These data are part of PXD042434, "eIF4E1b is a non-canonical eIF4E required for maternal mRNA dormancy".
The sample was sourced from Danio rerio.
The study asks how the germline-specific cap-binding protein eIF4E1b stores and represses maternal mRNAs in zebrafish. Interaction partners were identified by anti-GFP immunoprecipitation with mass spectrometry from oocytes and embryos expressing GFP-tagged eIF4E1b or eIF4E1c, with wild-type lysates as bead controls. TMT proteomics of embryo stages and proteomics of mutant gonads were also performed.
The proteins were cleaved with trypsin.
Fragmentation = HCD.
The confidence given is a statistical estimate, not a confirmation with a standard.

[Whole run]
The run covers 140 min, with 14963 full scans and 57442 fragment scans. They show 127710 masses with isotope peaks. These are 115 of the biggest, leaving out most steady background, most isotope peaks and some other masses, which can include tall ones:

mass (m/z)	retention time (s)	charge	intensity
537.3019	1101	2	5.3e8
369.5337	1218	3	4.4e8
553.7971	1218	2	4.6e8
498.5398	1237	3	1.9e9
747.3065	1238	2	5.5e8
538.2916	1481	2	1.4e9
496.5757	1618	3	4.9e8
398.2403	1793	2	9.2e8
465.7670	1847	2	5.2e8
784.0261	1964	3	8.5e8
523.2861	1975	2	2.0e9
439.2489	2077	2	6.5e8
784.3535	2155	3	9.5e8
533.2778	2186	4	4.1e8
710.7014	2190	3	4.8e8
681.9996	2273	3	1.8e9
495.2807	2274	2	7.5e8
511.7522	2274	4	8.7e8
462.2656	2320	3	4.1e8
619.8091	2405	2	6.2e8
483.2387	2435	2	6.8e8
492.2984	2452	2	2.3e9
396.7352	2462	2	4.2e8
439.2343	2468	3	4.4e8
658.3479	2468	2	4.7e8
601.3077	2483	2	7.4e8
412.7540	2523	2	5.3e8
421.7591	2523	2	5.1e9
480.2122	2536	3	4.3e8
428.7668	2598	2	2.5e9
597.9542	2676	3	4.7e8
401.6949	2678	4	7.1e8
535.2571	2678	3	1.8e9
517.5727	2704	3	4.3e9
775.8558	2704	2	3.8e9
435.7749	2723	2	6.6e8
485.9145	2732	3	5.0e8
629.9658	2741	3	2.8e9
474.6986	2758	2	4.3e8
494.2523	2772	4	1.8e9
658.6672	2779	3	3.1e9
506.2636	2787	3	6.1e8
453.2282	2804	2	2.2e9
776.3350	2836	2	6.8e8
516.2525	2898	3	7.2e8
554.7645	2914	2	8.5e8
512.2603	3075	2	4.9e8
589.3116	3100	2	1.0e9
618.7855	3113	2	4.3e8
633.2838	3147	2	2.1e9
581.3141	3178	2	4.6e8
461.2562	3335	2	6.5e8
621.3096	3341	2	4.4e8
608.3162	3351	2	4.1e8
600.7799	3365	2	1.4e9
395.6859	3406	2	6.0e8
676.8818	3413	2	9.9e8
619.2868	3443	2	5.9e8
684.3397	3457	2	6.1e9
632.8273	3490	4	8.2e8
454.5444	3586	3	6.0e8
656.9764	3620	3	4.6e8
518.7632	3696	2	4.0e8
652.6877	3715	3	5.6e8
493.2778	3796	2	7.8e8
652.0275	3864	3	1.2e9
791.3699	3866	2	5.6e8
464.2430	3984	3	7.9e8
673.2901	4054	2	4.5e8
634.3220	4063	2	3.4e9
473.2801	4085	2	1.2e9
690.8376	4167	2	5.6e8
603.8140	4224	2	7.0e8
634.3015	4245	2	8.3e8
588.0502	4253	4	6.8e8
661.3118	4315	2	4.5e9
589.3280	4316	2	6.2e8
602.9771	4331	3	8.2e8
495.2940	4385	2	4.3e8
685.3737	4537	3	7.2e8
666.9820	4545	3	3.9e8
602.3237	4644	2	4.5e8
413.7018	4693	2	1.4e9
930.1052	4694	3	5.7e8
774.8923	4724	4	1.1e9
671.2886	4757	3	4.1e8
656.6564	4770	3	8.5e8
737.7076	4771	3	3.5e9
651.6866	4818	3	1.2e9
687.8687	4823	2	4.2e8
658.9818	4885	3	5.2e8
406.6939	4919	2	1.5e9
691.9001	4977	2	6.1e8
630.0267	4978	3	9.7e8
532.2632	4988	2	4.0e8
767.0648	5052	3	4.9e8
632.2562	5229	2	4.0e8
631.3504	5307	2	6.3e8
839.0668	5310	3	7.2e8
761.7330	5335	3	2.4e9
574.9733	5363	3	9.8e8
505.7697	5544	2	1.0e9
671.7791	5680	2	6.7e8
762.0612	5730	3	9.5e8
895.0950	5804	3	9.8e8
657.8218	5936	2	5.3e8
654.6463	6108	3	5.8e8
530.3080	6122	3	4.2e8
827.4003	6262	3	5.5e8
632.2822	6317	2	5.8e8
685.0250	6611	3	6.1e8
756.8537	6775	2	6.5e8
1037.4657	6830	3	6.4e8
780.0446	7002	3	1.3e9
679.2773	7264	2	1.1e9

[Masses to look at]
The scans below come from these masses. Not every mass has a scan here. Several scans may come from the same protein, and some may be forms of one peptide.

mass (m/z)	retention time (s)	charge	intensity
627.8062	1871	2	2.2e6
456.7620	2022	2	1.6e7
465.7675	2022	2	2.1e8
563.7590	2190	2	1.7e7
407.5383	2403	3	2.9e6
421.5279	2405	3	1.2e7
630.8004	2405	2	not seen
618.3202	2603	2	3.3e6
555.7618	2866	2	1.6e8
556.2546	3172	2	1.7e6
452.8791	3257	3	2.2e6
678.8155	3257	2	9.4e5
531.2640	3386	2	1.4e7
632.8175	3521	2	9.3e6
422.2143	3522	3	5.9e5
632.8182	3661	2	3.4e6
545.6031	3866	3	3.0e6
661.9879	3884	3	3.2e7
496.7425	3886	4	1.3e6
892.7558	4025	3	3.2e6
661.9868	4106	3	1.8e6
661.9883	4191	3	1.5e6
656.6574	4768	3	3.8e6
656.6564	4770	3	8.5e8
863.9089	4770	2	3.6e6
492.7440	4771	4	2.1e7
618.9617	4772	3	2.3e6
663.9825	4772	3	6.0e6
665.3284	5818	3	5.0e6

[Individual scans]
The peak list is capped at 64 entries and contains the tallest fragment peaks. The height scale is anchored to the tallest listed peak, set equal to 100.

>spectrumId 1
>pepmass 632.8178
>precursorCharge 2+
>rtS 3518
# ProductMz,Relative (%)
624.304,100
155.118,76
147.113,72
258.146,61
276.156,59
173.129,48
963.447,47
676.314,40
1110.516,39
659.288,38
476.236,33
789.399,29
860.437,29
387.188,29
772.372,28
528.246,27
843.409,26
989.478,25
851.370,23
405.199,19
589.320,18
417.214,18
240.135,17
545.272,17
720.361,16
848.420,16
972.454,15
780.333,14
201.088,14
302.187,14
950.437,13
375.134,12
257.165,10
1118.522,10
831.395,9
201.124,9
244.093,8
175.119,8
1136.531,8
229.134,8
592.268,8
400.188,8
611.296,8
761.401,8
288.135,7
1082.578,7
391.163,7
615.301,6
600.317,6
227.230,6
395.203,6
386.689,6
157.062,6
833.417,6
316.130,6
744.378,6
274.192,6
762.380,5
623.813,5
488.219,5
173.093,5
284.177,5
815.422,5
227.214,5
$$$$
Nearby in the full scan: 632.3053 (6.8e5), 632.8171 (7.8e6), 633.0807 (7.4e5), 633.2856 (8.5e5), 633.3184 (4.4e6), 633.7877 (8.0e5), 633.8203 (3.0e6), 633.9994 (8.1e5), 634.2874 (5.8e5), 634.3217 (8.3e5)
Fragment matches: {"147.113": "y1", "276.156": "y2", "405.199": "y3", "476.236": "y4", "589.320": "y5", "720.361": "y6", "848.420": "y7", "963.447": "y8", "1110.516": "y9", "155.118": "b1", "302.187": "b2", "417.214": "b3", "545.272": "b4", "676.314": "b5", "789.399": "b6", "395.203": "b6(2+)", "860.437": "b7", "989.478": "b8", "1118.522": "b9", "258.146": "y2-18", "387.188": "y3-18", "831.395": "y7-17", "284.177": "b2-18", "400.188": "b3-17", "528.246": "b4-17", "659.288": "b5-17", "772.372": "b6-17", "386.689": "b6-17(2+)", "843.409": "b7-17", "972.454": "b8-17", "274.192": "a2", "761.401": "a6", "623.813": "prec-18(2+)", "624.304": "prec-17(2+)", "173.093": "internal AE-28", "201.088": "internal AE", "244.093": "internal DQ", "375.134": "internal DQM", "391.163": "internal FDQ", "488.219": "internal DQML"}
Call: [+26.0157]-KFDQMLAEEK
Confidence: fairly confident

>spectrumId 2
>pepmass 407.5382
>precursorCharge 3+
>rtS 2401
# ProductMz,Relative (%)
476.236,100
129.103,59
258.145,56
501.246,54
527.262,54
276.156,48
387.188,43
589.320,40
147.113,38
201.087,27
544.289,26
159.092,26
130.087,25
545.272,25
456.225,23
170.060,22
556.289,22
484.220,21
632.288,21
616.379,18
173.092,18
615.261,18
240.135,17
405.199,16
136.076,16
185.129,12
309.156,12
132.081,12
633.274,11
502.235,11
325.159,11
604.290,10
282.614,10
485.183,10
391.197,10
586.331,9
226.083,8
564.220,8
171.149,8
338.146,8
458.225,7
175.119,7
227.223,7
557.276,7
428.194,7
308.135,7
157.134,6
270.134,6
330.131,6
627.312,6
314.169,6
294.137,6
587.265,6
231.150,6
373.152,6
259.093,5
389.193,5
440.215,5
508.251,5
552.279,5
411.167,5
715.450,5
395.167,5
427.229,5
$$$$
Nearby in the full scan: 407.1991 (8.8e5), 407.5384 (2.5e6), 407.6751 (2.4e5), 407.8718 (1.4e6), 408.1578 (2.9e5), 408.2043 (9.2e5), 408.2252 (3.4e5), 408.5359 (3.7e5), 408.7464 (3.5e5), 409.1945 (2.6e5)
Compared with scan 1, the neutral mass is about 44.03 Da lighter. Shared peaks include that scan's y1, y2, y3, y4 and y5. Shifted by that mass: scan 1's b4 to 501.246, b5 to 632.288.
Fragment matches: {"147.113": "y1", "276.156": "y2", "405.199": "y3", "476.236": "y4", "589.320": "y5", "501.246": "b4", "632.288": "b5", "129.103": "y1-18", "130.087": "y1-17", "258.145": "y2-18", "387.188": "y3-18", "458.225": "y4-18", "484.220": "b4-17", "615.261": "b5-17", "308.135": "b5-17(2+)", "604.290": "a5", "157.134": "internal LA-28", "173.092": "internal AE-28", "185.129": "internal LA", "201.087": "internal AE", "226.083": "internal D[-18.0106]Q", "259.093": "internal EE", "314.169": "internal LAE", "330.131": "internal AEE", "373.152": "internal FD[-18.0106]Q"}
Call: KFD[-18.0106]QMLAEEK
Confidence: leaning

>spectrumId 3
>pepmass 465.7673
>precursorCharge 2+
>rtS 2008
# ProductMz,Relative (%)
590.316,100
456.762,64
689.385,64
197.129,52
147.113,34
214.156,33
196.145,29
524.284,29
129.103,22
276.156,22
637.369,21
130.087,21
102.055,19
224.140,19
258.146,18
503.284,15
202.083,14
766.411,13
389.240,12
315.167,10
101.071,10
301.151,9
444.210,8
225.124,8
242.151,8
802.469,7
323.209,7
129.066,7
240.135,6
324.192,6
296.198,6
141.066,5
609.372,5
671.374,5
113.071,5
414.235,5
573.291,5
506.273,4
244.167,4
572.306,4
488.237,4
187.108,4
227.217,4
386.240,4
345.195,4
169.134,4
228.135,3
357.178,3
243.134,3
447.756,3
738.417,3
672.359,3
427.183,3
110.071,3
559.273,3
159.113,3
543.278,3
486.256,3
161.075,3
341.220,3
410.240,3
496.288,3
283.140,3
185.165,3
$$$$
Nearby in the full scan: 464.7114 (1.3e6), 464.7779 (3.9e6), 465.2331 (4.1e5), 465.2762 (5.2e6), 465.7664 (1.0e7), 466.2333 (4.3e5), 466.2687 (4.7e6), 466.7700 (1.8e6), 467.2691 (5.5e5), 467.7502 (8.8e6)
Fragment matches: {"147.113": "y1", "276.156": "y2", "389.240": "y3", "503.284": "y4", "590.316": "y5", "689.385": "y6", "345.195": "y6(2+)", "802.469": "y7", "242.151": "b2", "341.220": "b3", "129.103": "y1-18", "130.087": "y1-17", "258.146": "y2-18", "486.256": "y4-17", "572.306": "y5-18", "573.291": "y5-17", "671.374": "y6-18", "672.359": "y6-17", "224.140": "b2-18", "225.124": "b2-17", "323.209": "b3-18", "324.192": "b3-17", "410.240": "b4-18", "524.284": "b5-18", "637.369": "b6-18", "766.411": "b7-18", "101.071": "a1", "214.156": "a2", "456.762": "prec-18(2+)", "159.113": "internal VS-28", "187.108": "internal VS", "202.083": "internal SN", "228.135": "internal NL", "243.134": "internal LE", "283.140": "internal VSN-18", "301.151": "internal VSN", "315.167": "internal SNL", "357.178": "internal NLE", "414.235": "internal IVSN", "444.210": "internal SNLE", "102.055": "imm E"}
Call: QIVSNLEK
Confidence: tentative
Runners-up: QLVSNLEK, tentative
Leucine and isoleucine cannot be told apart here.

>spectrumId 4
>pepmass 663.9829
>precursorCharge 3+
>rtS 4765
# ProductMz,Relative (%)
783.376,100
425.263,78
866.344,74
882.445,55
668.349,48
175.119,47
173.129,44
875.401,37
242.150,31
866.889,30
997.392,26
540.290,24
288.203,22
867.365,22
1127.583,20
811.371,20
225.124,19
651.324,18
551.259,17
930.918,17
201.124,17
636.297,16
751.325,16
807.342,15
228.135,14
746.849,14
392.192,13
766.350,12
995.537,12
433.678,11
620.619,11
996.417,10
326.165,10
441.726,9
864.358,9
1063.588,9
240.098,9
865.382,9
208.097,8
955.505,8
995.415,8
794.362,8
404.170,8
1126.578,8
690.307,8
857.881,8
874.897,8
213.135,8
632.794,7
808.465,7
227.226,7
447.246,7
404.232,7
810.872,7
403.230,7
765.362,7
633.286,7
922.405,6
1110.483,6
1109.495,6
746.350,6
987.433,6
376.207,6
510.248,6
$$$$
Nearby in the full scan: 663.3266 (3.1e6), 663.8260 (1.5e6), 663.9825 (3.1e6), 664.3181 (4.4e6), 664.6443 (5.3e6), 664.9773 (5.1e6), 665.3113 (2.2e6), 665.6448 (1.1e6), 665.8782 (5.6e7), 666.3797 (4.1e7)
Fragment matches: {"175.119": "y1", "288.203": "y2", "425.263": "y3", "213.135": "y3(2+)", "540.290": "y4", "668.349": "y5", "783.376": "y6", "392.192": "y6(2+)", "882.445": "y7", "441.726": "y7(2+)", "995.537": "y8", "1126.578": "y9", "746.350": "y12(2+)", "810.872": "y13(2+)", "874.897": "y14(2+)", "242.150": "b2", "995.415": "b8", "651.324": "y5-17", "326.165": "y5-17(2+)", "765.362": "y6-18", "766.350": "y6-17", "225.124": "b2-17", "996.417": "b8 M+1"}
Call: LQQELDDMLVDQDHLR with a sodium ion in place of a proton (+21.982 Da); the site is not settled
Confidence: fairly confident

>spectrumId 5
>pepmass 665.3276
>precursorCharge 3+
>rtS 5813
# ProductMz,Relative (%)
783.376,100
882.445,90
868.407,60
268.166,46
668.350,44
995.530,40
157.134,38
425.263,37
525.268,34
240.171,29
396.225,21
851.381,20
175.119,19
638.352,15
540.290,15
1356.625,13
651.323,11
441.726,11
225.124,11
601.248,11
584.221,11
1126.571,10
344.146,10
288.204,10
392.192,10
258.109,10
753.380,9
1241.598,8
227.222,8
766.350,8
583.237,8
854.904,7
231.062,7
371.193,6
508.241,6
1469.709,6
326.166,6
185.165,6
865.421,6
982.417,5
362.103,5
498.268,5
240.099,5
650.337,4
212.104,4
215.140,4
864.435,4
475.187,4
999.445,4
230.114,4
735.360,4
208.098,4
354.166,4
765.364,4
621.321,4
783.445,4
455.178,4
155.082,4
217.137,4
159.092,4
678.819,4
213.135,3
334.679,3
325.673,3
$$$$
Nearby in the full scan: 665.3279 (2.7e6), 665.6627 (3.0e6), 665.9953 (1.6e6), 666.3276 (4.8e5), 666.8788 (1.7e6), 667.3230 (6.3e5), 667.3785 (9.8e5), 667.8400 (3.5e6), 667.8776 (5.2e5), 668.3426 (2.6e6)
Relative to scan 4, the neutral mass is about 4.03 Da heavier. Recurring here: scan 4's y4, y5, y6, y6(2+), y7, y7(2+), y8 and y9. Moved by the same mass: scan 4's b8 to 999.445.
Fragment matches: {"175.119": "y1", "288.204": "y2", "425.263": "y3", "213.135": "y3(2+)", "540.290": "y4", "668.350": "y5", "334.679": "y5(2+)", "783.376": "y6", "392.192": "y6(2+)", "882.445": "y7", "441.726": "y7(2+)", "995.530": "y8", "498.268": "y8(2+)", "1126.571": "y9", "1241.598": "y10", "1356.625": "y11", "678.819": "y11(2+)", "1469.709": "y12", "735.360": "y12(2+)", "268.166": "b2", "396.225": "b3", "525.268": "b4", "638.352": "b5", "753.380": "b6", "868.407": "b7", "999.445": "b8", "650.337": "y5-18", "651.323": "y5-17", "325.673": "y5-18(2+)", "326.166": "y5-17(2+)", "765.364": "y6-18", "766.350": "y6-17", "864.435": "y7-18", "865.421": "y7-17", "854.904": "y14-18(2+)", "508.241": "b4-17", "621.321": "b5-17", "851.381": "b7-17", "982.417": "b8-17", "240.171": "a2", "230.114": "internal QE-28", "231.062": "internal DD", "240.099": "internal QE-18", "258.109": "internal QE", "344.146": "internal LDD", "362.103": "internal DDM", "371.193": "internal QEL", "475.187": "internal LDDM"}
Call: [+26.0157]-LQQELDDMLVDQDHLR
Confidence: fairly confident

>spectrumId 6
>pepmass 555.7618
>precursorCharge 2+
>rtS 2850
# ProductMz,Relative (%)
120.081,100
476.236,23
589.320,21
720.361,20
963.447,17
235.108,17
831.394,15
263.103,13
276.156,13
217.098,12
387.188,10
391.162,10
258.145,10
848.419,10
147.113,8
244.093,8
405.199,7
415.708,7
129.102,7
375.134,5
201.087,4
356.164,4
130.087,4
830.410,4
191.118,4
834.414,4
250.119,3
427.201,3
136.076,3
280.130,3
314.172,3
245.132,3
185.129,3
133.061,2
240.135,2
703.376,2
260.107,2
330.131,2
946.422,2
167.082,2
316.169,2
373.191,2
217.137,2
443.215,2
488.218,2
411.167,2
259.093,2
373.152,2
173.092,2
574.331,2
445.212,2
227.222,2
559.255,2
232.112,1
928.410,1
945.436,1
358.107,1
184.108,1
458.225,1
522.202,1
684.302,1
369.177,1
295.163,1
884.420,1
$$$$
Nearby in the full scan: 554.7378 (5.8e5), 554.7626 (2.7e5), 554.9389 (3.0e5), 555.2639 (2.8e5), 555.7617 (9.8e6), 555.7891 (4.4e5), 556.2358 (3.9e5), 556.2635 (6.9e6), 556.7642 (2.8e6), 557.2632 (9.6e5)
Compared with scan 1, the neutral mass is about 154.11 Da lighter. Shared peaks include that scan's y1, y2, y3, y4, y5, y6, y7 and y8. Moved by the same mass: that scan's b3 to 263.103 (b2 here), b4 to 391.162 (b3 here), b5 to 522.202 (b4 here).
Fragment matches: {"147.113": "y1", "276.156": "y2", "405.199": "y3", "476.236": "y4", "589.320": "y5", "295.163": "y5(2+)", "720.361": "y6", "848.419": "y7", "963.447": "y8", "263.103": "b2", "391.162": "b3", "522.202": "b4", "129.102": "y1-18", "130.087": "y1-17", "258.145": "y2-18", "387.188": "y3-18", "458.225": "y4-18", "830.410": "y7-18", "831.394": "y7-17", "415.708": "y7-18(2+)", "945.436": "y8-18", "946.422": "y8-17", "373.152": "b3-18", "235.108": "a2", "173.092": "internal AE-28", "185.129": "internal LA", "201.087": "internal AE", "217.137": "internal ML-28", "232.112": "internal QM-28", "244.093": "internal DQ", "245.132": "internal ML", "259.093": "internal EE", "260.107": "internal QM", "314.172": "internal LAE", "316.169": "internal MLA", "330.131": "internal AEE", "373.191": "internal QML", "375.134": "internal DQM", "443.215": "internal LAEE", "445.212": "internal MLAE", "488.218": "internal DQML", "120.081": "imm F"}
Call: FDQMLAEEK
Confidence: confident

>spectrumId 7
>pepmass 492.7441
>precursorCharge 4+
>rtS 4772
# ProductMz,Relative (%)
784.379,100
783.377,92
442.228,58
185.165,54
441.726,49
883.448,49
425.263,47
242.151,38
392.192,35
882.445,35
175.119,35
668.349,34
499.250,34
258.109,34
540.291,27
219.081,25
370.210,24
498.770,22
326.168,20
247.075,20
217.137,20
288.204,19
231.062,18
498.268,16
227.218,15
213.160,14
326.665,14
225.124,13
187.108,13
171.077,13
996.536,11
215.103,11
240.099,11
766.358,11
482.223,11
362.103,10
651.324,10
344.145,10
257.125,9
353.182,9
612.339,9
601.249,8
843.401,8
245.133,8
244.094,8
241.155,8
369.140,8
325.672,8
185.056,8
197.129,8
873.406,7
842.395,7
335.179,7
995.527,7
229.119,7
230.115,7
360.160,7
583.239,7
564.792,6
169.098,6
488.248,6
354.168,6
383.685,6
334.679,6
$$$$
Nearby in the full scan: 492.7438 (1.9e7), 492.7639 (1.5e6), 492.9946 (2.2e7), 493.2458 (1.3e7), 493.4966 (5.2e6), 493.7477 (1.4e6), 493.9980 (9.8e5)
Relative to scan 4, the neutral mass is about 21.98 Da lighter. Recurring here: scan 4's y3, y4, y5, y6, y6(2+), y7, y7(2+) and y8.
Fragment matches: {"175.119": "y1", "288.204": "y2", "425.263": "y3", "540.291": "y4", "668.349": "y5", "334.679": "y5(2+)", "783.377": "y6", "392.192": "y6(2+)", "882.445": "y7", "441.726": "y7(2+)", "995.527": "y8", "498.268": "y8(2+)", "242.151": "b2", "370.210": "b3", "499.250": "b4", "612.339": "b5", "842.395": "b7", "651.324": "y5-17", "325.672": "y5-18(2+)", "326.168": "y5-17(2+)", "225.124": "b2-17", "353.182": "b3-17", "482.223": "b4-17", "185.165": "internal LV-28", "187.108": "internal VD-28", "213.160": "internal LV", "215.103": "internal VD", "217.137": "internal ML-28", "219.081": "internal DM-28", "229.119": "internal LD", "230.115": "internal QE-28", "231.062": "internal DD", "240.099": "internal QE-18", "244.094": "internal DQ", "245.133": "internal ML", "247.075": "internal DM", "257.125": "internal QQ", "258.109": "internal QE", "344.145": "internal LDD", "360.160": "internal DML", "362.103": "internal DDM"}
Call: LQQELDDMLVDQDHLR
Confidence: confident

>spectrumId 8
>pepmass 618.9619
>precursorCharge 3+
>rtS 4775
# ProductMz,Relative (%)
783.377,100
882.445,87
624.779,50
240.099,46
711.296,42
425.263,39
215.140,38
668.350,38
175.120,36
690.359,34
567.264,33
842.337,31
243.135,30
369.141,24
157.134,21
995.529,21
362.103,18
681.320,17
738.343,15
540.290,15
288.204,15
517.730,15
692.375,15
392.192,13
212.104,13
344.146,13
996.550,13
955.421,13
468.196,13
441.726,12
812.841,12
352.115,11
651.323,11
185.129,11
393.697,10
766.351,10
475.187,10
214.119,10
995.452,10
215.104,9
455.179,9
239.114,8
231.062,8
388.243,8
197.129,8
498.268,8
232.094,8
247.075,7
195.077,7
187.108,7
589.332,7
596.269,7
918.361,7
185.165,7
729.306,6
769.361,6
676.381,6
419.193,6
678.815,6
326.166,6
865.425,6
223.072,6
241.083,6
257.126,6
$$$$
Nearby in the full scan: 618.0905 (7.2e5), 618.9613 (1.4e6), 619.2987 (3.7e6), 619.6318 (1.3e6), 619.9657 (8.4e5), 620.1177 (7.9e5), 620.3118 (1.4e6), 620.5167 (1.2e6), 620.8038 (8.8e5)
Against scan 7, the neutral mass is about 113.08 Da lighter. The two peak together, so the shorter may have broken off the longer in the ion source. The peaks in common include scan 7's y4, y5, y6, y6(2+), y7, y7(2+), y8 and y8(2+). Moved by the same mass: scan 7's b3 to 257.126 (b2 here), b7 to 729.306 (b6 here).
Fragment matches: {"175.120": "y1", "288.204": "y2", "425.263": "y3", "540.290": "y4", "668.350": "y5", "783.377": "y6", "392.192": "y6(2+)", "882.445": "y7", "441.726": "y7(2+)", "995.529": "y8", "498.268": "y8(2+)", "678.815": "y11(2+)", "257.126": "b2", "729.306": "b6", "651.323": "y5-17", "326.166": "y5-17(2+)", "766.351": "y6-17", "865.425": "y7-17", "239.114": "b2-18", "240.099": "b2-17", "369.141": "b3-17", "596.269": "b5-18", "711.296": "b6-18", "842.337": "b7-18", "955.421": "b8-18", "187.108": "internal VD-28", "215.104": "internal VD", "215.140": "internal EL-28", "231.062": "internal DD", "243.135": "internal EL", "247.075": "internal DM", "344.146": "internal LDD", "362.103": "internal DDM", "475.187": "internal LDDM"}
Call: QQELDDMLVDQDHLR
Confidence: confident

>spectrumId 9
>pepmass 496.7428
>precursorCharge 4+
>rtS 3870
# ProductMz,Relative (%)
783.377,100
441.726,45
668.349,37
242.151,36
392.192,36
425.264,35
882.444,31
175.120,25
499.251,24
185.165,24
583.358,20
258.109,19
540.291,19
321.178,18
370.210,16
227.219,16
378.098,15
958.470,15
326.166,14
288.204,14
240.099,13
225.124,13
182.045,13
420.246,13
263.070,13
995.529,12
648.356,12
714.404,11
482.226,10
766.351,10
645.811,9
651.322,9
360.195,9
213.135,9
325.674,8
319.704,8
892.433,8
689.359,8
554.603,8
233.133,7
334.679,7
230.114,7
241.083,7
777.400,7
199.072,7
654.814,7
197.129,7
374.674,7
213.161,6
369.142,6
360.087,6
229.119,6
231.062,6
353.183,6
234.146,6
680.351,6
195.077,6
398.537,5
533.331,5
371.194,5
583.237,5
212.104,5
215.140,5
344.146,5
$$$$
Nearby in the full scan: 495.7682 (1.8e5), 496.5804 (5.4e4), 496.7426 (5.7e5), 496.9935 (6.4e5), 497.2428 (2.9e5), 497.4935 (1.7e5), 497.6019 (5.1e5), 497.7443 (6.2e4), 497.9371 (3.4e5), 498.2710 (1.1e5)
Compared with scan 7, this peptide measures about 15.99 Da heavier. Shared peaks include scan 7's y4, y5, y5(2+), y6, y6(2+), y7, y7(2+) and y8.
Fragment matches: {"175.120": "y1", "288.204": "y2", "425.264": "y3", "213.135": "y3(2+)", "540.291": "y4", "668.349": "y5", "334.679": "y5(2+)", "783.377": "y6", "392.192": "y6(2+)", "882.444": "y7", "441.726": "y7(2+)", "995.529": "y8", "242.151": "b2", "370.210": "b3", "499.251": "b4", "651.322": "y5-17", "325.674": "y5-18(2+)", "326.166": "y5-17(2+)", "766.351": "y6-17", "225.124": "b2-17", "353.183": "b3-17", "482.226": "b4-17", "185.165": "internal LV-28", "213.161": "internal LV", "229.119": "internal LD", "230.114": "internal QE-28", "231.062": "internal DD", "240.099": "internal QE-18", "258.109": "internal QE", "263.070": "internal DM[+15.9949]", "344.146": "internal LDD", "360.195": "internal M[+15.9949]LV", "371.194": "internal QEL", "378.098": "internal DDM[+15.9949]"}
Call: LQQELDDM[+15.9949]LVDQDHLR
Confidence: confident
Another precursor seems to contribute: LLRAEMEDLVSSK (3+, m/z 497.60): y2 234.146, y3 321.178, y4 420.246, y5 533.331, b5 583.358, y6 648.356, b6 714.404, y7 777.400, b8 958.470

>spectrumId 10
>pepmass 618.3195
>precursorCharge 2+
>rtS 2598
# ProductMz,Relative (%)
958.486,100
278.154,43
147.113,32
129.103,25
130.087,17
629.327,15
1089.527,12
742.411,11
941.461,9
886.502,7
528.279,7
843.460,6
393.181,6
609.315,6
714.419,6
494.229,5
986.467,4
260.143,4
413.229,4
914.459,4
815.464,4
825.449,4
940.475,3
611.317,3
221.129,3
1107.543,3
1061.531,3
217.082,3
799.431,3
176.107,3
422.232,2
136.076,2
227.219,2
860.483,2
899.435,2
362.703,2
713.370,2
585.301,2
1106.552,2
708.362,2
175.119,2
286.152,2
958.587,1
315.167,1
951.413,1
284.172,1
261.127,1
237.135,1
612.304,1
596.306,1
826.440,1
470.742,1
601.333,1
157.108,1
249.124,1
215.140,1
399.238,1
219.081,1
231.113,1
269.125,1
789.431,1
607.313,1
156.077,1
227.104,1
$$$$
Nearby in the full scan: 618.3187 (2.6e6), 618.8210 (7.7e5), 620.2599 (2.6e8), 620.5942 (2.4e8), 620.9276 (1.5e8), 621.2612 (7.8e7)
Fragment matches: {"147.113": "y1", "278.154": "y2", "393.181": "y3", "494.229": "y4", "607.313": "y5", "708.362": "y6", "286.152": "b2", "399.238": "b3", "528.279": "b4", "629.327": "b5", "315.167": "b5(2+)", "742.411": "b6", "843.460": "b7", "422.232": "b7(2+)", "958.486": "b8", "1089.527": "b9", "129.103": "y1-18", "130.087": "y1-17", "260.143": "y2-18", "261.127": "y2-17", "269.125": "b2-17", "611.317": "b5-18", "612.304": "b5-17", "362.703": "b6-18(2+)", "825.449": "b7-18", "826.440": "b7-17", "413.229": "b7-18(2+)", "940.475": "b8-18", "941.461": "b8-17", "470.742": "b8-18(2+)", "601.333": "a5", "714.419": "a6", "815.464": "a7", "1061.531": "a9", "609.315": "prec-18(2+)", "215.140": "internal TL", "217.082": "internal TD"}
Call: RELETLTDMK
Confidence: confident

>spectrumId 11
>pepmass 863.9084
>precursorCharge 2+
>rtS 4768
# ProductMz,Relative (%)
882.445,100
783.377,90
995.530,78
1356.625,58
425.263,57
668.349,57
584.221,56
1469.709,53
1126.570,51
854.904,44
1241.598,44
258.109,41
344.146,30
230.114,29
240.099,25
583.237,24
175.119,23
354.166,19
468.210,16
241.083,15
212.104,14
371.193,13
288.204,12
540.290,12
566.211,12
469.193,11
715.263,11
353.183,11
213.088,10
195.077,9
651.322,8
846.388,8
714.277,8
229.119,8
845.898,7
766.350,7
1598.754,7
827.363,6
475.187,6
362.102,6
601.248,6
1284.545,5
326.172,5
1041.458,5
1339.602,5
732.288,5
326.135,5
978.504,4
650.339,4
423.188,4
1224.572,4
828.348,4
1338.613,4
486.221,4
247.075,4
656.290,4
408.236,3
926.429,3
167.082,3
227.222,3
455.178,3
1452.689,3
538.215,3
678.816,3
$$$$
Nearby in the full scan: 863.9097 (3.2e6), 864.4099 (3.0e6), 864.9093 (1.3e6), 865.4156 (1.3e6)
Compared with scan 8, the neutral mass is about 128.06 Da lighter. Recurring here: scan 8's y2, y3, y4, y5, y6, y7, y8 and y11(2+). Shifted by that mass: that scan's b6 to 601.248 (b5 here).
Fragment matches: {"175.119": "y1", "288.204": "y2", "425.263": "y3", "540.290": "y4", "668.349": "y5", "783.377": "y6", "882.445": "y7", "995.530": "y8", "1126.570": "y9", "1241.598": "y10", "1356.625": "y11", "678.816": "y11(2+)", "1469.709": "y12", "1598.754": "y13", "258.109": "b2", "371.193": "b3", "486.221": "b4", "601.248": "b5", "732.288": "b6", "408.236": "y3-17", "650.339": "y5-18", "651.322": "y5-17", "766.350": "y6-17", "978.504": "y8-17", "1224.572": "y10-17", "1338.613": "y11-18", "1339.602": "y11-17", "1452.689": "y12-17", "240.099": "b2-18", "241.083": "b2-17", "353.183": "b3-18", "354.166": "b3-17", "468.210": "b4-18", "469.193": "b4-17", "583.237": "b5-18", "584.221": "b5-17", "714.277": "b6-18", "715.263": "b6-17", "827.363": "b7-18", "828.348": "b7-17", "926.429": "b8-18", "1041.458": "b9-18", "1284.545": "b11-18", "230.114": "a2", "854.904": "prec-18(2+)", "229.119": "internal LD", "247.075": "internal DM", "344.146": "internal LDD", "362.102": "internal DDM", "475.187": "internal LDDM"}
Call: QELDDMLVDQDHLR
Confidence: confident

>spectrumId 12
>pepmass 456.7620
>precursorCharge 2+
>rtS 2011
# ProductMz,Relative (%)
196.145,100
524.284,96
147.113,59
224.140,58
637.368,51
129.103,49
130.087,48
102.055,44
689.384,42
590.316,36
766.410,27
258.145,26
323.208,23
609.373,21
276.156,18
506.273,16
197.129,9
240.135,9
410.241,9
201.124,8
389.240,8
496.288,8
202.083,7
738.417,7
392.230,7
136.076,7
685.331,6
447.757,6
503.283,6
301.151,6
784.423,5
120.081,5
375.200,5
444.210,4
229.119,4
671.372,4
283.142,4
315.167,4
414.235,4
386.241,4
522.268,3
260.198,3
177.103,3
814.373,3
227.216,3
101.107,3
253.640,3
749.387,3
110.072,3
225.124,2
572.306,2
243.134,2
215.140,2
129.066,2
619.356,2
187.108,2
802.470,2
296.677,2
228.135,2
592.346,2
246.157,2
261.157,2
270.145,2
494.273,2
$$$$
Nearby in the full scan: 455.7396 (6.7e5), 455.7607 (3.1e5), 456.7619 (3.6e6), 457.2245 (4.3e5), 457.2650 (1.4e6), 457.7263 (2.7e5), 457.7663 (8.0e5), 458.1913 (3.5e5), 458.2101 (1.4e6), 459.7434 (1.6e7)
Fragment matches: none made
Call: unknown

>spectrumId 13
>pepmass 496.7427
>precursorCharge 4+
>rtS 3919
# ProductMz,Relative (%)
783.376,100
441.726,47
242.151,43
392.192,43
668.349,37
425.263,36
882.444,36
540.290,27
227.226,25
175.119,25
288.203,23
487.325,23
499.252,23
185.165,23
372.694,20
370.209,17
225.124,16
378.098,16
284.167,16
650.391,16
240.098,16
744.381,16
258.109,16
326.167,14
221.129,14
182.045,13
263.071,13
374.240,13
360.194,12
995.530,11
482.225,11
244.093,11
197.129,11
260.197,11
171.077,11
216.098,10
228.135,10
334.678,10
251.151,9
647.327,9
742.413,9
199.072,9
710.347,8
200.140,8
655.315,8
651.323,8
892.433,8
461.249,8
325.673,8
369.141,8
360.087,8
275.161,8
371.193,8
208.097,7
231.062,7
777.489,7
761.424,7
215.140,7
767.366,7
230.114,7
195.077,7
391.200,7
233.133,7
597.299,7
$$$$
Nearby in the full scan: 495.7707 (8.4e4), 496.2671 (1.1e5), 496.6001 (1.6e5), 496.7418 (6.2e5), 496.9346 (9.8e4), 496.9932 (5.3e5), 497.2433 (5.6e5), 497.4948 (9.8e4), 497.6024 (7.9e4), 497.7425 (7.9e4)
Same precursor as scan 9. Shared peaks include that scan's y4, y5, y5(2+), y6, y6(2+), y7, y7(2+) and y8.
Fragment matches: {"175.119": "y1", "288.203": "y2", "425.263": "y3", "540.290": "y4", "668.349": "y5", "334.678": "y5(2+)", "783.376": "y6", "392.192": "y6(2+)", "882.444": "y7", "441.726": "y7(2+)", "995.530": "y8", "242.151": "b2", "370.209": "b3", "499.252": "b4", "651.323": "y5-17", "325.673": "y5-18(2+)", "326.167": "y5-17(2+)", "225.124": "b2-17", "482.225": "b4-17", "216.098": "internal DQ-28", "230.114": "internal QE-28", "231.062": "internal DD", "240.098": "internal QE-18", "244.093": "internal DQ", "251.151": "internal HL", "258.109": "internal QE", "263.071": "internal DM[+15.9949]", "360.194": "internal M[+15.9949]LV", "371.193": "internal QEL", "378.098": "internal DDM[+15.9949]"}
Call: LQQELDDM[+15.9949]LVDQDHLR
Confidence: confident

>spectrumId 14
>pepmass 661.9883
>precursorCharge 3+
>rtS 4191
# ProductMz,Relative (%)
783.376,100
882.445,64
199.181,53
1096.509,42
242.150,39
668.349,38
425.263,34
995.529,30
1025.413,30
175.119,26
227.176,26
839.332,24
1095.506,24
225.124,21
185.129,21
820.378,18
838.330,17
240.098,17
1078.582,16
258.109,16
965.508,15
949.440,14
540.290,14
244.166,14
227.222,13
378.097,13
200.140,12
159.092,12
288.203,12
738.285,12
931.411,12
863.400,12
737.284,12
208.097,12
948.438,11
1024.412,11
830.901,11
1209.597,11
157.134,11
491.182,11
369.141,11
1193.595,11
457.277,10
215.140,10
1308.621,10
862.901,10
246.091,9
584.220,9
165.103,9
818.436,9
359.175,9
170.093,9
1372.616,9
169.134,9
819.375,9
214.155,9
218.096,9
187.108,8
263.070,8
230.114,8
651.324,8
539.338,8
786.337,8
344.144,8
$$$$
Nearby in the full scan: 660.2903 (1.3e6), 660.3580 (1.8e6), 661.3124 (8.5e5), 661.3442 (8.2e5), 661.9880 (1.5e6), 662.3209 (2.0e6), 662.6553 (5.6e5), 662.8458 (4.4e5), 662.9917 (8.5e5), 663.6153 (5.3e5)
Same neutral mass as scan 9, at another charge, but 5 min later. Recurring here: that scan's y1, y2, y3, y4, y5, y6, y7 and y8.
Fragment matches: {"175.119": "y1", "288.203": "y2", "425.263": "y3", "540.290": "y4", "668.349": "y5", "783.376": "y6", "882.445": "y7", "995.529": "y8", "1372.616": "y11", "242.150": "b2", "651.324": "y5-17", "1193.595": "y10-64", "1308.621": "y11-64", "862.901": "y14-18(2+)", "863.400": "y14-17(2+)", "225.124": "b2-17", "214.155": "a2", "344.144": "internal LDD", "378.097": "internal DDM[+15.9949]", "491.182": "internal LDDM[+15.9949]"}
Call: LQQELDDM[+15.9949]LVDQDHLR
Confidence: confident

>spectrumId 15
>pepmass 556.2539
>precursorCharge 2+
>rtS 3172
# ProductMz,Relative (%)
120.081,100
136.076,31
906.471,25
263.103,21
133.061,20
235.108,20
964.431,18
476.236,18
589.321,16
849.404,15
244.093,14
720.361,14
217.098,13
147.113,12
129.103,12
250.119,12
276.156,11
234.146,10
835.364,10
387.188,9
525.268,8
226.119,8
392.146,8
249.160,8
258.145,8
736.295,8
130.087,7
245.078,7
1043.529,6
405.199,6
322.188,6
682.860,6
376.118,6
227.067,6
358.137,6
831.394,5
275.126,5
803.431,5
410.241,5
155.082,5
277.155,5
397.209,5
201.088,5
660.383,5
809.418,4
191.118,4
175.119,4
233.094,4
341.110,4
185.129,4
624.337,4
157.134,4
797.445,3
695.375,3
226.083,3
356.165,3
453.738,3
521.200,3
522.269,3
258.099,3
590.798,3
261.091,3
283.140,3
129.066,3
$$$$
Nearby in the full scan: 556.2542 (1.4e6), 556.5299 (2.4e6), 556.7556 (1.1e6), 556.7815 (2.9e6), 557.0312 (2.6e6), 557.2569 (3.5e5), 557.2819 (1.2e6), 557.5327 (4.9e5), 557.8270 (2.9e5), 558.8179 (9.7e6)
Against scan 6, this peptide measures about 0.98 Da heavier. Recurring here: that scan's b2, y1, y2, y3, y4, y5 and y6. Moved by the same mass: that scan's b3 to 392.146, y7 to 849.404, y8 to 964.431.
Fragment matches: {"147.113": "y1", "276.156": "y2", "405.199": "y3", "476.236": "y4", "589.321": "y5", "720.361": "y6", "849.404": "y7", "964.431": "y8", "263.103": "b2", "392.146": "b3", "129.103": "y1-18", "130.087": "y1-17", "258.145": "y2-18", "387.188": "y3-18", "831.394": "y7-18", "235.108": "a2", "157.134": "internal LA-28", "185.129": "internal LA", "201.088": "internal AE", "233.094": "internal Q[+0.9840]M-28", "245.078": "internal DQ[+0.9840]", "261.091": "internal Q[+0.9840]M", "376.118": "internal DQ[+0.9840]M", "120.081": "imm F"}
Call: FDQ[+0.9840]MLAEEK
Confidence: confident

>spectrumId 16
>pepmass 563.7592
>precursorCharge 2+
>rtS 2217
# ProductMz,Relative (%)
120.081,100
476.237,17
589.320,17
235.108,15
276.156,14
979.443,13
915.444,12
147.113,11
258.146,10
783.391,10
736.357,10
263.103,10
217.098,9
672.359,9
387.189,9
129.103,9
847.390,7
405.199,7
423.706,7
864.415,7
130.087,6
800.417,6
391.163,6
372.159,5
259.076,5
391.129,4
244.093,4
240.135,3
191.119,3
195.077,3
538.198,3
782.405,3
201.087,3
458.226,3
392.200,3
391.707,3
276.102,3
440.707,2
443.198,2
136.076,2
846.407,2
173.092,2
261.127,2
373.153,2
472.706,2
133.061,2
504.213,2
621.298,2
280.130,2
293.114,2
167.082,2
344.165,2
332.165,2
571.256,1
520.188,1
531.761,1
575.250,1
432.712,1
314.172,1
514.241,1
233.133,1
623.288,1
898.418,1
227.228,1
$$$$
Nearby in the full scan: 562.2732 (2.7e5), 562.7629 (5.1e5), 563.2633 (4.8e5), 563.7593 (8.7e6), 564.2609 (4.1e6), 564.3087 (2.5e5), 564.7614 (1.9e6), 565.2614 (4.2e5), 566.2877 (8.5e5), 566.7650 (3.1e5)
Relative to scan 6, this peptide measures about 15.99 Da heavier. The peaks in common include that scan's b2, b3, y1, y2, y3, y4 and y5. Shifted by that mass: scan 6's b4 to 538.198, y6 to 736.357, y7 to 864.415, y8 to 979.443.
Fragment matches: {"147.113": "y1", "276.156": "y2", "405.199": "y3", "476.237": "y4", "589.320": "y5", "736.357": "y6", "864.415": "y7", "432.712": "y7(2+)", "979.443": "y8", "263.103": "b2", "391.163": "b3", "538.198": "b4", "129.103": "y1-18", "130.087": "y1-17", "258.146": "y2-18", "387.189": "y3-18", "458.226": "y4-18", "672.359": "y6-64", "800.417": "y7-64", "846.407": "y7-18", "847.390": "y7-17", "423.706": "y7-18(2+)", "915.444": "y8-64", "373.153": "b3-18", "520.188": "b4-18", "235.108": "a2", "531.761": "prec-64(2+)", "173.092": "internal AE-28", "201.087": "internal AE", "233.133": "internal M[+15.9949]L-28", "244.093": "internal DQ", "261.127": "internal M[+15.9949]L", "276.102": "internal QM[+15.9949]", "314.172": "internal LAE", "332.165": "internal M[+15.9949]LA", "391.129": "internal DQM[+15.9949]", "504.213": "internal DQM[+15.9949]L", "120.081": "imm F"}
Call: FDQM[+15.9949]LAEEK
Confidence: confident

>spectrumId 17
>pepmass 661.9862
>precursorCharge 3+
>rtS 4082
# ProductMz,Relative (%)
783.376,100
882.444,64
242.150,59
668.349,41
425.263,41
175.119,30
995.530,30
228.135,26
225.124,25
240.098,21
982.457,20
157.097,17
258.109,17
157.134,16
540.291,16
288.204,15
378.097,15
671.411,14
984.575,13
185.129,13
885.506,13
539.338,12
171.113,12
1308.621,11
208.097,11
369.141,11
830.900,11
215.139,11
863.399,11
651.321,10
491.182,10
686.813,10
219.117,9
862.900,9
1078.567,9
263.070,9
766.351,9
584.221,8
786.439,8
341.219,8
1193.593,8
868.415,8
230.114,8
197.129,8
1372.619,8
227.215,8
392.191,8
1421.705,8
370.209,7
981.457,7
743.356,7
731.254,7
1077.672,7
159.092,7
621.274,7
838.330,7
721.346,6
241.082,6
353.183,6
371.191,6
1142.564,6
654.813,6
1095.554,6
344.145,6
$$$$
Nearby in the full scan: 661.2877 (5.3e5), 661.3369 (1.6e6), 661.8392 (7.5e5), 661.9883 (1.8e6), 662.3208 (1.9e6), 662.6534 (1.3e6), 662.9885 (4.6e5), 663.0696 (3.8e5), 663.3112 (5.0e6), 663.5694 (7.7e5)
Same neutral mass as scan 13, at another charge, but 3 min later. Recurring here: scan 13's y2, y3, y4, y5, y6, y6(2+), y7 and y8.
Fragment matches: {"175.119": "y1", "288.204": "y2", "425.263": "y3", "540.291": "y4", "668.349": "y5", "783.376": "y6", "392.191": "y6(2+)", "882.444": "y7", "995.530": "y8", "1142.564": "y9", "1372.619": "y11", "686.813": "y11(2+)", "743.356": "y12(2+)", "242.150": "b2", "370.209": "b3", "651.321": "y5-17", "766.351": "y6-17", "1078.567": "y9-64", "1193.593": "y10-64", "1308.621": "y11-64", "654.813": "y11-64(2+)", "1421.705": "y12-64", "862.900": "y14-18(2+)", "863.399": "y14-17(2+)", "225.124": "b2-17", "353.183": "b3-17", "230.114": "internal QE-28", "240.098": "internal QE-18", "258.109": "internal QE", "263.070": "internal DM[+15.9949]", "344.145": "internal LDD", "371.191": "internal QEL", "378.097": "internal DDM[+15.9949]", "491.182": "internal LDDM[+15.9949]"}
Call: LQQELDDM[+15.9949]LVDQDHLR
Confidence: confident

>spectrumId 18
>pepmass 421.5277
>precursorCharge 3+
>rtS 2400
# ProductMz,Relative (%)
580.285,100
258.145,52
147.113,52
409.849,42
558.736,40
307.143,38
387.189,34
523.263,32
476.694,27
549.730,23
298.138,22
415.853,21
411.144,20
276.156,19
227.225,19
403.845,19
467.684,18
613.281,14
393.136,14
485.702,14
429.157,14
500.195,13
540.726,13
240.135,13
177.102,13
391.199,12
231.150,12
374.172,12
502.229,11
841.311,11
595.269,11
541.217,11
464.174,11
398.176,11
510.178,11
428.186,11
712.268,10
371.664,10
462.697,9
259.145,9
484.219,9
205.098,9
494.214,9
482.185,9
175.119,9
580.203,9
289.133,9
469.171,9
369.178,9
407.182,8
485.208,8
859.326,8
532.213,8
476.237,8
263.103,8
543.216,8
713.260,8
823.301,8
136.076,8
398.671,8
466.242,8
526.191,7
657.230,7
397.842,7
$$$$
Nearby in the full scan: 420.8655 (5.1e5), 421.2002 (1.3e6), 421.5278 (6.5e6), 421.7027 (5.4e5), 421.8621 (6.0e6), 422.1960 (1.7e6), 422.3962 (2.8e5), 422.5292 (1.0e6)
Fragment matches: {"147.113": "y1", "276.156": "y2", "429.157": "y3", "500.195": "y4", "613.281": "y5", "307.143": "y5(2+)", "391.199": "b3", "494.214": "b8(2+)", "558.736": "b9(2+)", "258.145": "y2-18", "411.144": "y3-18", "482.185": "y4-18", "595.269": "y5-18", "298.138": "y5-18(2+)", "259.145": "b2-17", "374.172": "b3-17", "502.229": "b4-17", "485.208": "b8-18(2+)", "485.702": "b8-17(2+)", "549.730": "b9-18(2+)", "415.853": "prec-17(3+)", "263.103": "internal FD", "469.171": "internal MLAE[+23.9581]"}
Call: KFDQMLAEEK with an aluminium ion in place of three protons (+23.958 Da); the site is not settled
Confidence: fairly confident

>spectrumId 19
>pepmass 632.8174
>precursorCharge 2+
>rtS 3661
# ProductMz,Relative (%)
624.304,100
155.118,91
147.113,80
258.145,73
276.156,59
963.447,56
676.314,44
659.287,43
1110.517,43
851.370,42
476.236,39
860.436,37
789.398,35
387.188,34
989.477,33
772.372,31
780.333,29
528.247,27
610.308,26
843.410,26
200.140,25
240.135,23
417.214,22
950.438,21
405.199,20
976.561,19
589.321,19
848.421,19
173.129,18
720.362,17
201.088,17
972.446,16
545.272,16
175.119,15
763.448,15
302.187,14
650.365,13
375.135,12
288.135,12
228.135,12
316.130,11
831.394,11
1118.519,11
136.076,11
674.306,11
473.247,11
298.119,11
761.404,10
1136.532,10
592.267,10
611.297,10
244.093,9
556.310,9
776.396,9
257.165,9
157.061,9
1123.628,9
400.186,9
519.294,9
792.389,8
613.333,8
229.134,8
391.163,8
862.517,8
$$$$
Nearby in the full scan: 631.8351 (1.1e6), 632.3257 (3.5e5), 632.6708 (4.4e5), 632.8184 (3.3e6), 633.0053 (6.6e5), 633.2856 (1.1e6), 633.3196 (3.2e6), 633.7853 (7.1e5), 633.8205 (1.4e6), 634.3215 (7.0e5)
Same precursor as scan 1, but 2 min later. The peaks in common include scan 1's y2, y3, y4, y5, y6, y7, y8 and y9.
Fragment matches: {"147.113": "y1", "276.156": "y2", "405.199": "y3", "476.236": "y4", "589.321": "y5", "720.362": "y6", "848.421": "y7", "963.447": "y8", "1110.517": "y9", "155.118": "b1", "302.187": "b2", "417.214": "b3", "545.272": "b4", "676.314": "b5", "789.398": "b6", "860.436": "b7", "989.477": "b8", "1118.519": "b9", "258.145": "y2-18", "387.188": "y3-18", "831.394": "y7-17", "400.186": "b3-17", "528.247": "b4-17", "659.287": "b5-17", "772.372": "b6-17", "843.410": "b7-17", "972.446": "b8-17", "761.404": "a6", "624.304": "prec-17(2+)", "201.088": "internal AE", "244.093": "internal DQ", "375.135": "internal DQM", "391.163": "internal FDQ"}
Call: [+26.0157]-KFDQMLAEEK
Confidence: fairly confident

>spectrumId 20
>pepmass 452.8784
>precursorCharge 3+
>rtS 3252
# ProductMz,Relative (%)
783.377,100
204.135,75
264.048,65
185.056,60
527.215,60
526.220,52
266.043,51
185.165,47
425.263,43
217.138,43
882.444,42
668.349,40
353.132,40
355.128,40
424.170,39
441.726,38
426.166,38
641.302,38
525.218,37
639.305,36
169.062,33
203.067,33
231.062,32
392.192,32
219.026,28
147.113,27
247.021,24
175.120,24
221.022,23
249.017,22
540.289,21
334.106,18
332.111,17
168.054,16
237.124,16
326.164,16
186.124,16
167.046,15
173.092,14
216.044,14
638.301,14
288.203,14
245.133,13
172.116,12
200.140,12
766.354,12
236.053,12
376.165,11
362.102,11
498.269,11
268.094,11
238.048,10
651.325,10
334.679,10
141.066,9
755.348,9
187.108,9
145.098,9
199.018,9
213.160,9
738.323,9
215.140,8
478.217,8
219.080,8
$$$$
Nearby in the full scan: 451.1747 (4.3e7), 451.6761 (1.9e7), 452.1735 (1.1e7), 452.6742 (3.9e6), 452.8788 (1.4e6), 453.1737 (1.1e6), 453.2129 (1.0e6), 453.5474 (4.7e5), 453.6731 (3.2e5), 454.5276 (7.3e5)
Relative to scan 11, this peptide measures about 370.19 Da lighter. Shared peaks include that scan's y1, y2, y3, y4, y5, y6 and y7. Moved by the same mass: that scan's b5 to 231.062 (b2 here), b6 to 362.102 (b3 here).
Fragment matches: {"175.120": "y1", "288.203": "y2", "425.263": "y3", "540.289": "y4", "668.349": "y5", "334.679": "y5(2+)", "783.377": "y6", "392.192": "y6(2+)", "882.444": "y7", "441.726": "y7(2+)", "498.269": "y8(2+)", "231.062": "b2", "362.102": "b3", "651.325": "y5-17", "326.164": "y5-17(2+)", "766.354": "y6-17", "203.067": "a2", "334.106": "a3"}
Call: DDMLVDQDHLR
Confidence: confident

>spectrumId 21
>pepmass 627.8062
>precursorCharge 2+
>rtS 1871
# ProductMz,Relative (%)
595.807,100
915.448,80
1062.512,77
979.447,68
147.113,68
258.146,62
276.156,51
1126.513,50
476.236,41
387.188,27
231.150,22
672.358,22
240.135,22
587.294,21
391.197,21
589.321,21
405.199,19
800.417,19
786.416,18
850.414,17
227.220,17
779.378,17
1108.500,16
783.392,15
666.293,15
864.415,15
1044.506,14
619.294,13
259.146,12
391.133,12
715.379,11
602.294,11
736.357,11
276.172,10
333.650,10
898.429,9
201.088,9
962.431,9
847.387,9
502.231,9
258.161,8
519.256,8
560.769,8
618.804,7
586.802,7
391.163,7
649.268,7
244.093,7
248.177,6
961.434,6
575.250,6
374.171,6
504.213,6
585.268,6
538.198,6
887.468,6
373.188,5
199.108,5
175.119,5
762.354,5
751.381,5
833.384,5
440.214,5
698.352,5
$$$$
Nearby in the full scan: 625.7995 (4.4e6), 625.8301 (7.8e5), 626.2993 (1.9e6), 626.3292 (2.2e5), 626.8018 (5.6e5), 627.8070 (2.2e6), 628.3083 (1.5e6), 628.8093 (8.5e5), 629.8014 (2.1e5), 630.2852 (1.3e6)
Against scan 16, the neutral mass is about 128.09 Da heavier. Shared peaks include that scan's y1, y2, y3, y4, y5, y6 and y7. Moved by the same mass: that scan's b2 to 391.197 (b3 here), b3 to 519.256 (b4 here), b4 to 666.293 (b5 here).
Fragment matches: {"147.113": "y1", "276.156": "y2", "405.199": "y3", "476.236": "y4", "589.321": "y5", "736.357": "y6", "864.415": "y7", "1126.513": "y9", "276.172": "b2", "391.197": "b3", "519.256": "b4", "666.293": "b5", "333.650": "b5(2+)", "779.378": "b6", "850.414": "b7", "1108.500": "b9", "258.146": "y2-18", "387.188": "y3-18", "672.358": "y6-64", "800.417": "y7-64", "847.387": "y7-17", "915.448": "y8-64", "1062.512": "y9-64", "258.161": "b2-18", "259.146": "b2-17", "373.188": "b3-18", "374.171": "b3-17", "502.231": "b4-17", "602.294": "b5-64", "649.268": "b5-17", "715.379": "b6-64", "762.354": "b6-17", "786.416": "b7-64", "833.384": "b7-17", "962.431": "b8-17", "1044.506": "b9-64", "248.177": "a2", "751.381": "a6", "595.807": "prec-64(2+)", "618.804": "prec-18(2+)", "619.294": "prec-17(2+)", "201.088": "internal AE", "244.093": "internal DQ", "391.163": "internal FDQ", "504.213": "internal DQM[+15.9949]L", "538.198": "internal FDQM[+15.9949]"}
Call: KFDQM[+15.9949]LAEEK
Confidence: confident

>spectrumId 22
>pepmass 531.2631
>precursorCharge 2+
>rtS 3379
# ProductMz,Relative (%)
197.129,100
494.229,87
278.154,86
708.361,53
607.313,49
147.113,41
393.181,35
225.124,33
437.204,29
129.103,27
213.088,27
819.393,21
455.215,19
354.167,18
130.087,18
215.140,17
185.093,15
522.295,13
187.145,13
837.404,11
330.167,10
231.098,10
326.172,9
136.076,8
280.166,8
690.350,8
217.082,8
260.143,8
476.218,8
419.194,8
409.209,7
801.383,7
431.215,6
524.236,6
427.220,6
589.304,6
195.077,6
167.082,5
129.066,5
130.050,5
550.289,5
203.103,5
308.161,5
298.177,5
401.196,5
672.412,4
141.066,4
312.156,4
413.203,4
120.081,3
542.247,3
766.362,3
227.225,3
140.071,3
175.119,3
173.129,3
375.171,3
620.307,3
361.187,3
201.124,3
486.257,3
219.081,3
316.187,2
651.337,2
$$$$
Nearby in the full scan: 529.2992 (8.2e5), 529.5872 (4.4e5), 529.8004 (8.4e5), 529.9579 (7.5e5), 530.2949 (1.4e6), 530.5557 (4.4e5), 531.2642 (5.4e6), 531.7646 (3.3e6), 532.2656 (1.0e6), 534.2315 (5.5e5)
Against scan 10, the neutral mass is about 174.11 Da lighter. Recurring here: that scan's y1, y2, y3, y4, y5 and y6. Moved by the same mass: scan 10's b4 to 354.167 (b3 here), b5 to 455.215 (b4 here).
Fragment matches: {"147.113": "y1", "278.154": "y2", "393.181": "y3", "494.229": "y4", "607.313": "y5", "708.361": "y6", "819.393": "y7", "354.167": "b3", "455.215": "b4", "129.103": "y1-18", "130.087": "y1-17", "260.143": "y2-18", "375.171": "y3-18", "476.218": "y4-18", "589.304": "y5-18", "690.350": "y6-18", "801.383": "y7-18", "401.196": "y7-18(2+)", "225.124": "b2-18", "437.204": "b4-18", "550.289": "b5-18", "651.337": "b6-18", "766.362": "b7-18", "215.140": "a2", "326.172": "a3", "427.220": "a4", "185.093": "internal E[-18.0106]T-28", "195.077": "internal E[-18.0106]T-18", "213.088": "internal E[-18.0106]T", "217.082": "internal TD", "298.177": "internal TLT-18", "312.156": "internal LTD-18", "316.187": "internal TLT", "330.167": "internal LTD", "431.215": "internal TLTD"}
Call: ELE[-18.0106]TLTDMK
Confidence: leaning
Runners-up: E[-18.0106]LETLTDMK, doubtful; ELET[-18.0106]LTDMK, doubtful
Same sequence; the site is what is uncertain.

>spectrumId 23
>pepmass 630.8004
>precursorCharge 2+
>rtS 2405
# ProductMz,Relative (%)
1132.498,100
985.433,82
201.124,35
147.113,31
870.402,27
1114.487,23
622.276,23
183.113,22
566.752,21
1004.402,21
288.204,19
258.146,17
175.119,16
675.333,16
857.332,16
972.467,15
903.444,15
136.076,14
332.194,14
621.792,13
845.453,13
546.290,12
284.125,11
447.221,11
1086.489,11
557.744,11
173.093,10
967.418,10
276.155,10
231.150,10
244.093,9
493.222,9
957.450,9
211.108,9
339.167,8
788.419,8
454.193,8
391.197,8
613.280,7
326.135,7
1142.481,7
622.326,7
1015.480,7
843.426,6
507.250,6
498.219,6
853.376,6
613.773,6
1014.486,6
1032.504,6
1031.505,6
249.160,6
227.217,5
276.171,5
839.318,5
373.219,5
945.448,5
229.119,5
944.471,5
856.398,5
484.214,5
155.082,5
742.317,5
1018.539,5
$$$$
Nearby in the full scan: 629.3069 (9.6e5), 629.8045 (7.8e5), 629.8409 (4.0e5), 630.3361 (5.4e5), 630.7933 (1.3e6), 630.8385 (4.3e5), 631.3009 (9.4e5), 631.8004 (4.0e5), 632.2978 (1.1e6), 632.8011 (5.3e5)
Against scan 18, the neutral mass is about 1.98 Da lighter. Shared peaks include scan 18's b3, y1 and y2. Moved by the same mass, divided by the ion's charge: that scan's b8(2+) to 493.222, b9(2+) to 557.744, y4 to 498.219.
Fragment matches: {"147.113": "y1", "276.155": "y2", "498.219": "y4", "870.402": "y7", "1132.498": "y9", "566.752": "y9(2+)", "276.171": "b2", "391.197": "b3", "985.433": "b8", "493.222": "b8(2+)", "1114.487": "b9", "557.744": "b9(2+)", "258.146": "y2-18", "853.376": "y7-17", "484.214": "b8-18(2+)", "957.450": "a8", "1086.489": "a9", "621.792": "prec-18(2+)", "244.093": "internal DQ"}
Call: KFDQMLAEEK with a sodium ion in place of a proton (+21.982 Da); the site is not settled
Confidence: fairly confident

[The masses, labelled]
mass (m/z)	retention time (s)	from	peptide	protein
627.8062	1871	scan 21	KFDQM[+15.9949]LAEEK	myh9b
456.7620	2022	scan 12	no label	-
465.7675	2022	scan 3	QIVSNLEK (I or L uncertain)	myh9b
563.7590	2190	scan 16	FDQM[+15.9949]LAEEK	myh9b
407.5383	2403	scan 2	KFD[-18.0106]QMLAEEK (uncertain)	myh9b, if the peptide is right
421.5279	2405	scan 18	KFDQMLAEEK with an aluminium ion in place of three protons (+23.958 Da) (unlocalised)	myh9b
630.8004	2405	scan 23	KFDQMLAEEK with a sodium ion in place of a proton (+21.982 Da) (unlocalised)	myh9b
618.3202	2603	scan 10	RELETLTDMK	myh9b
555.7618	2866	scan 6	FDQMLAEEK	myh9b
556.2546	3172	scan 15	FDQ[+0.9840]MLAEEK	myh9b
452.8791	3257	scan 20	DDMLVDQDHLR	myh9b
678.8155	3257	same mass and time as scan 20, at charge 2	DDMLVDQDHLR	myh9b
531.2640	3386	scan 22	ELE[-18.0106]TLTDMK (site uncertain)	myh9b
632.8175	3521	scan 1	[+26.0157]-KFDQMLAEEK	myh9b
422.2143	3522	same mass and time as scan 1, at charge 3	[+26.0157]-KFDQMLAEEK	myh9b
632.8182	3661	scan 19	[+26.0157]-KFDQMLAEEK	myh9b
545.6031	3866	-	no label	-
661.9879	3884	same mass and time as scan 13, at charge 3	LQQELDDM[+15.9949]LVDQDHLR	myh9b
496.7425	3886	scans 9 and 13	LQQELDDM[+15.9949]LVDQDHLR	myh9b
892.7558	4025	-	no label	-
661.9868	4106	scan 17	LQQELDDM[+15.9949]LVDQDHLR	myh9b
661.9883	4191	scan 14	LQQELDDM[+15.9949]LVDQDHLR	myh9b
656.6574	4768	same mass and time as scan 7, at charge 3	LQQELDDMLVDQDHLR	myh9b
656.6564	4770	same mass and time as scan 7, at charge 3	LQQELDDMLVDQDHLR	myh9b
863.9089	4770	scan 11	QELDDMLVDQDHLR	myh9b
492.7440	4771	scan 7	LQQELDDMLVDQDHLR	myh9b
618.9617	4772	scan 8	QQELDDMLVDQDHLR	myh9b
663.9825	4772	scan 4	LQQELDDMLVDQDHLR + a sodium ion in place of a proton (+21.982 Da) (site open)	myh9b
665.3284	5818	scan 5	[+26.0157]-LQQELDDMLVDQDHLR	myh9b

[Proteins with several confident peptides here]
- Scans 1, 3, 4, 5, 6, 7, 8, 9, 10, 11, 13, 14, 15, 16, 17, 18, 19, 20, 21, 22 and 23: 9 peptides of Myosin-9 isoform X1 (myh9b, A0AC58J082). These scans cover residues 1421-1444, 1448-1457 and 1486-1495 of its 1960 residues. Scan 2 may belong here too.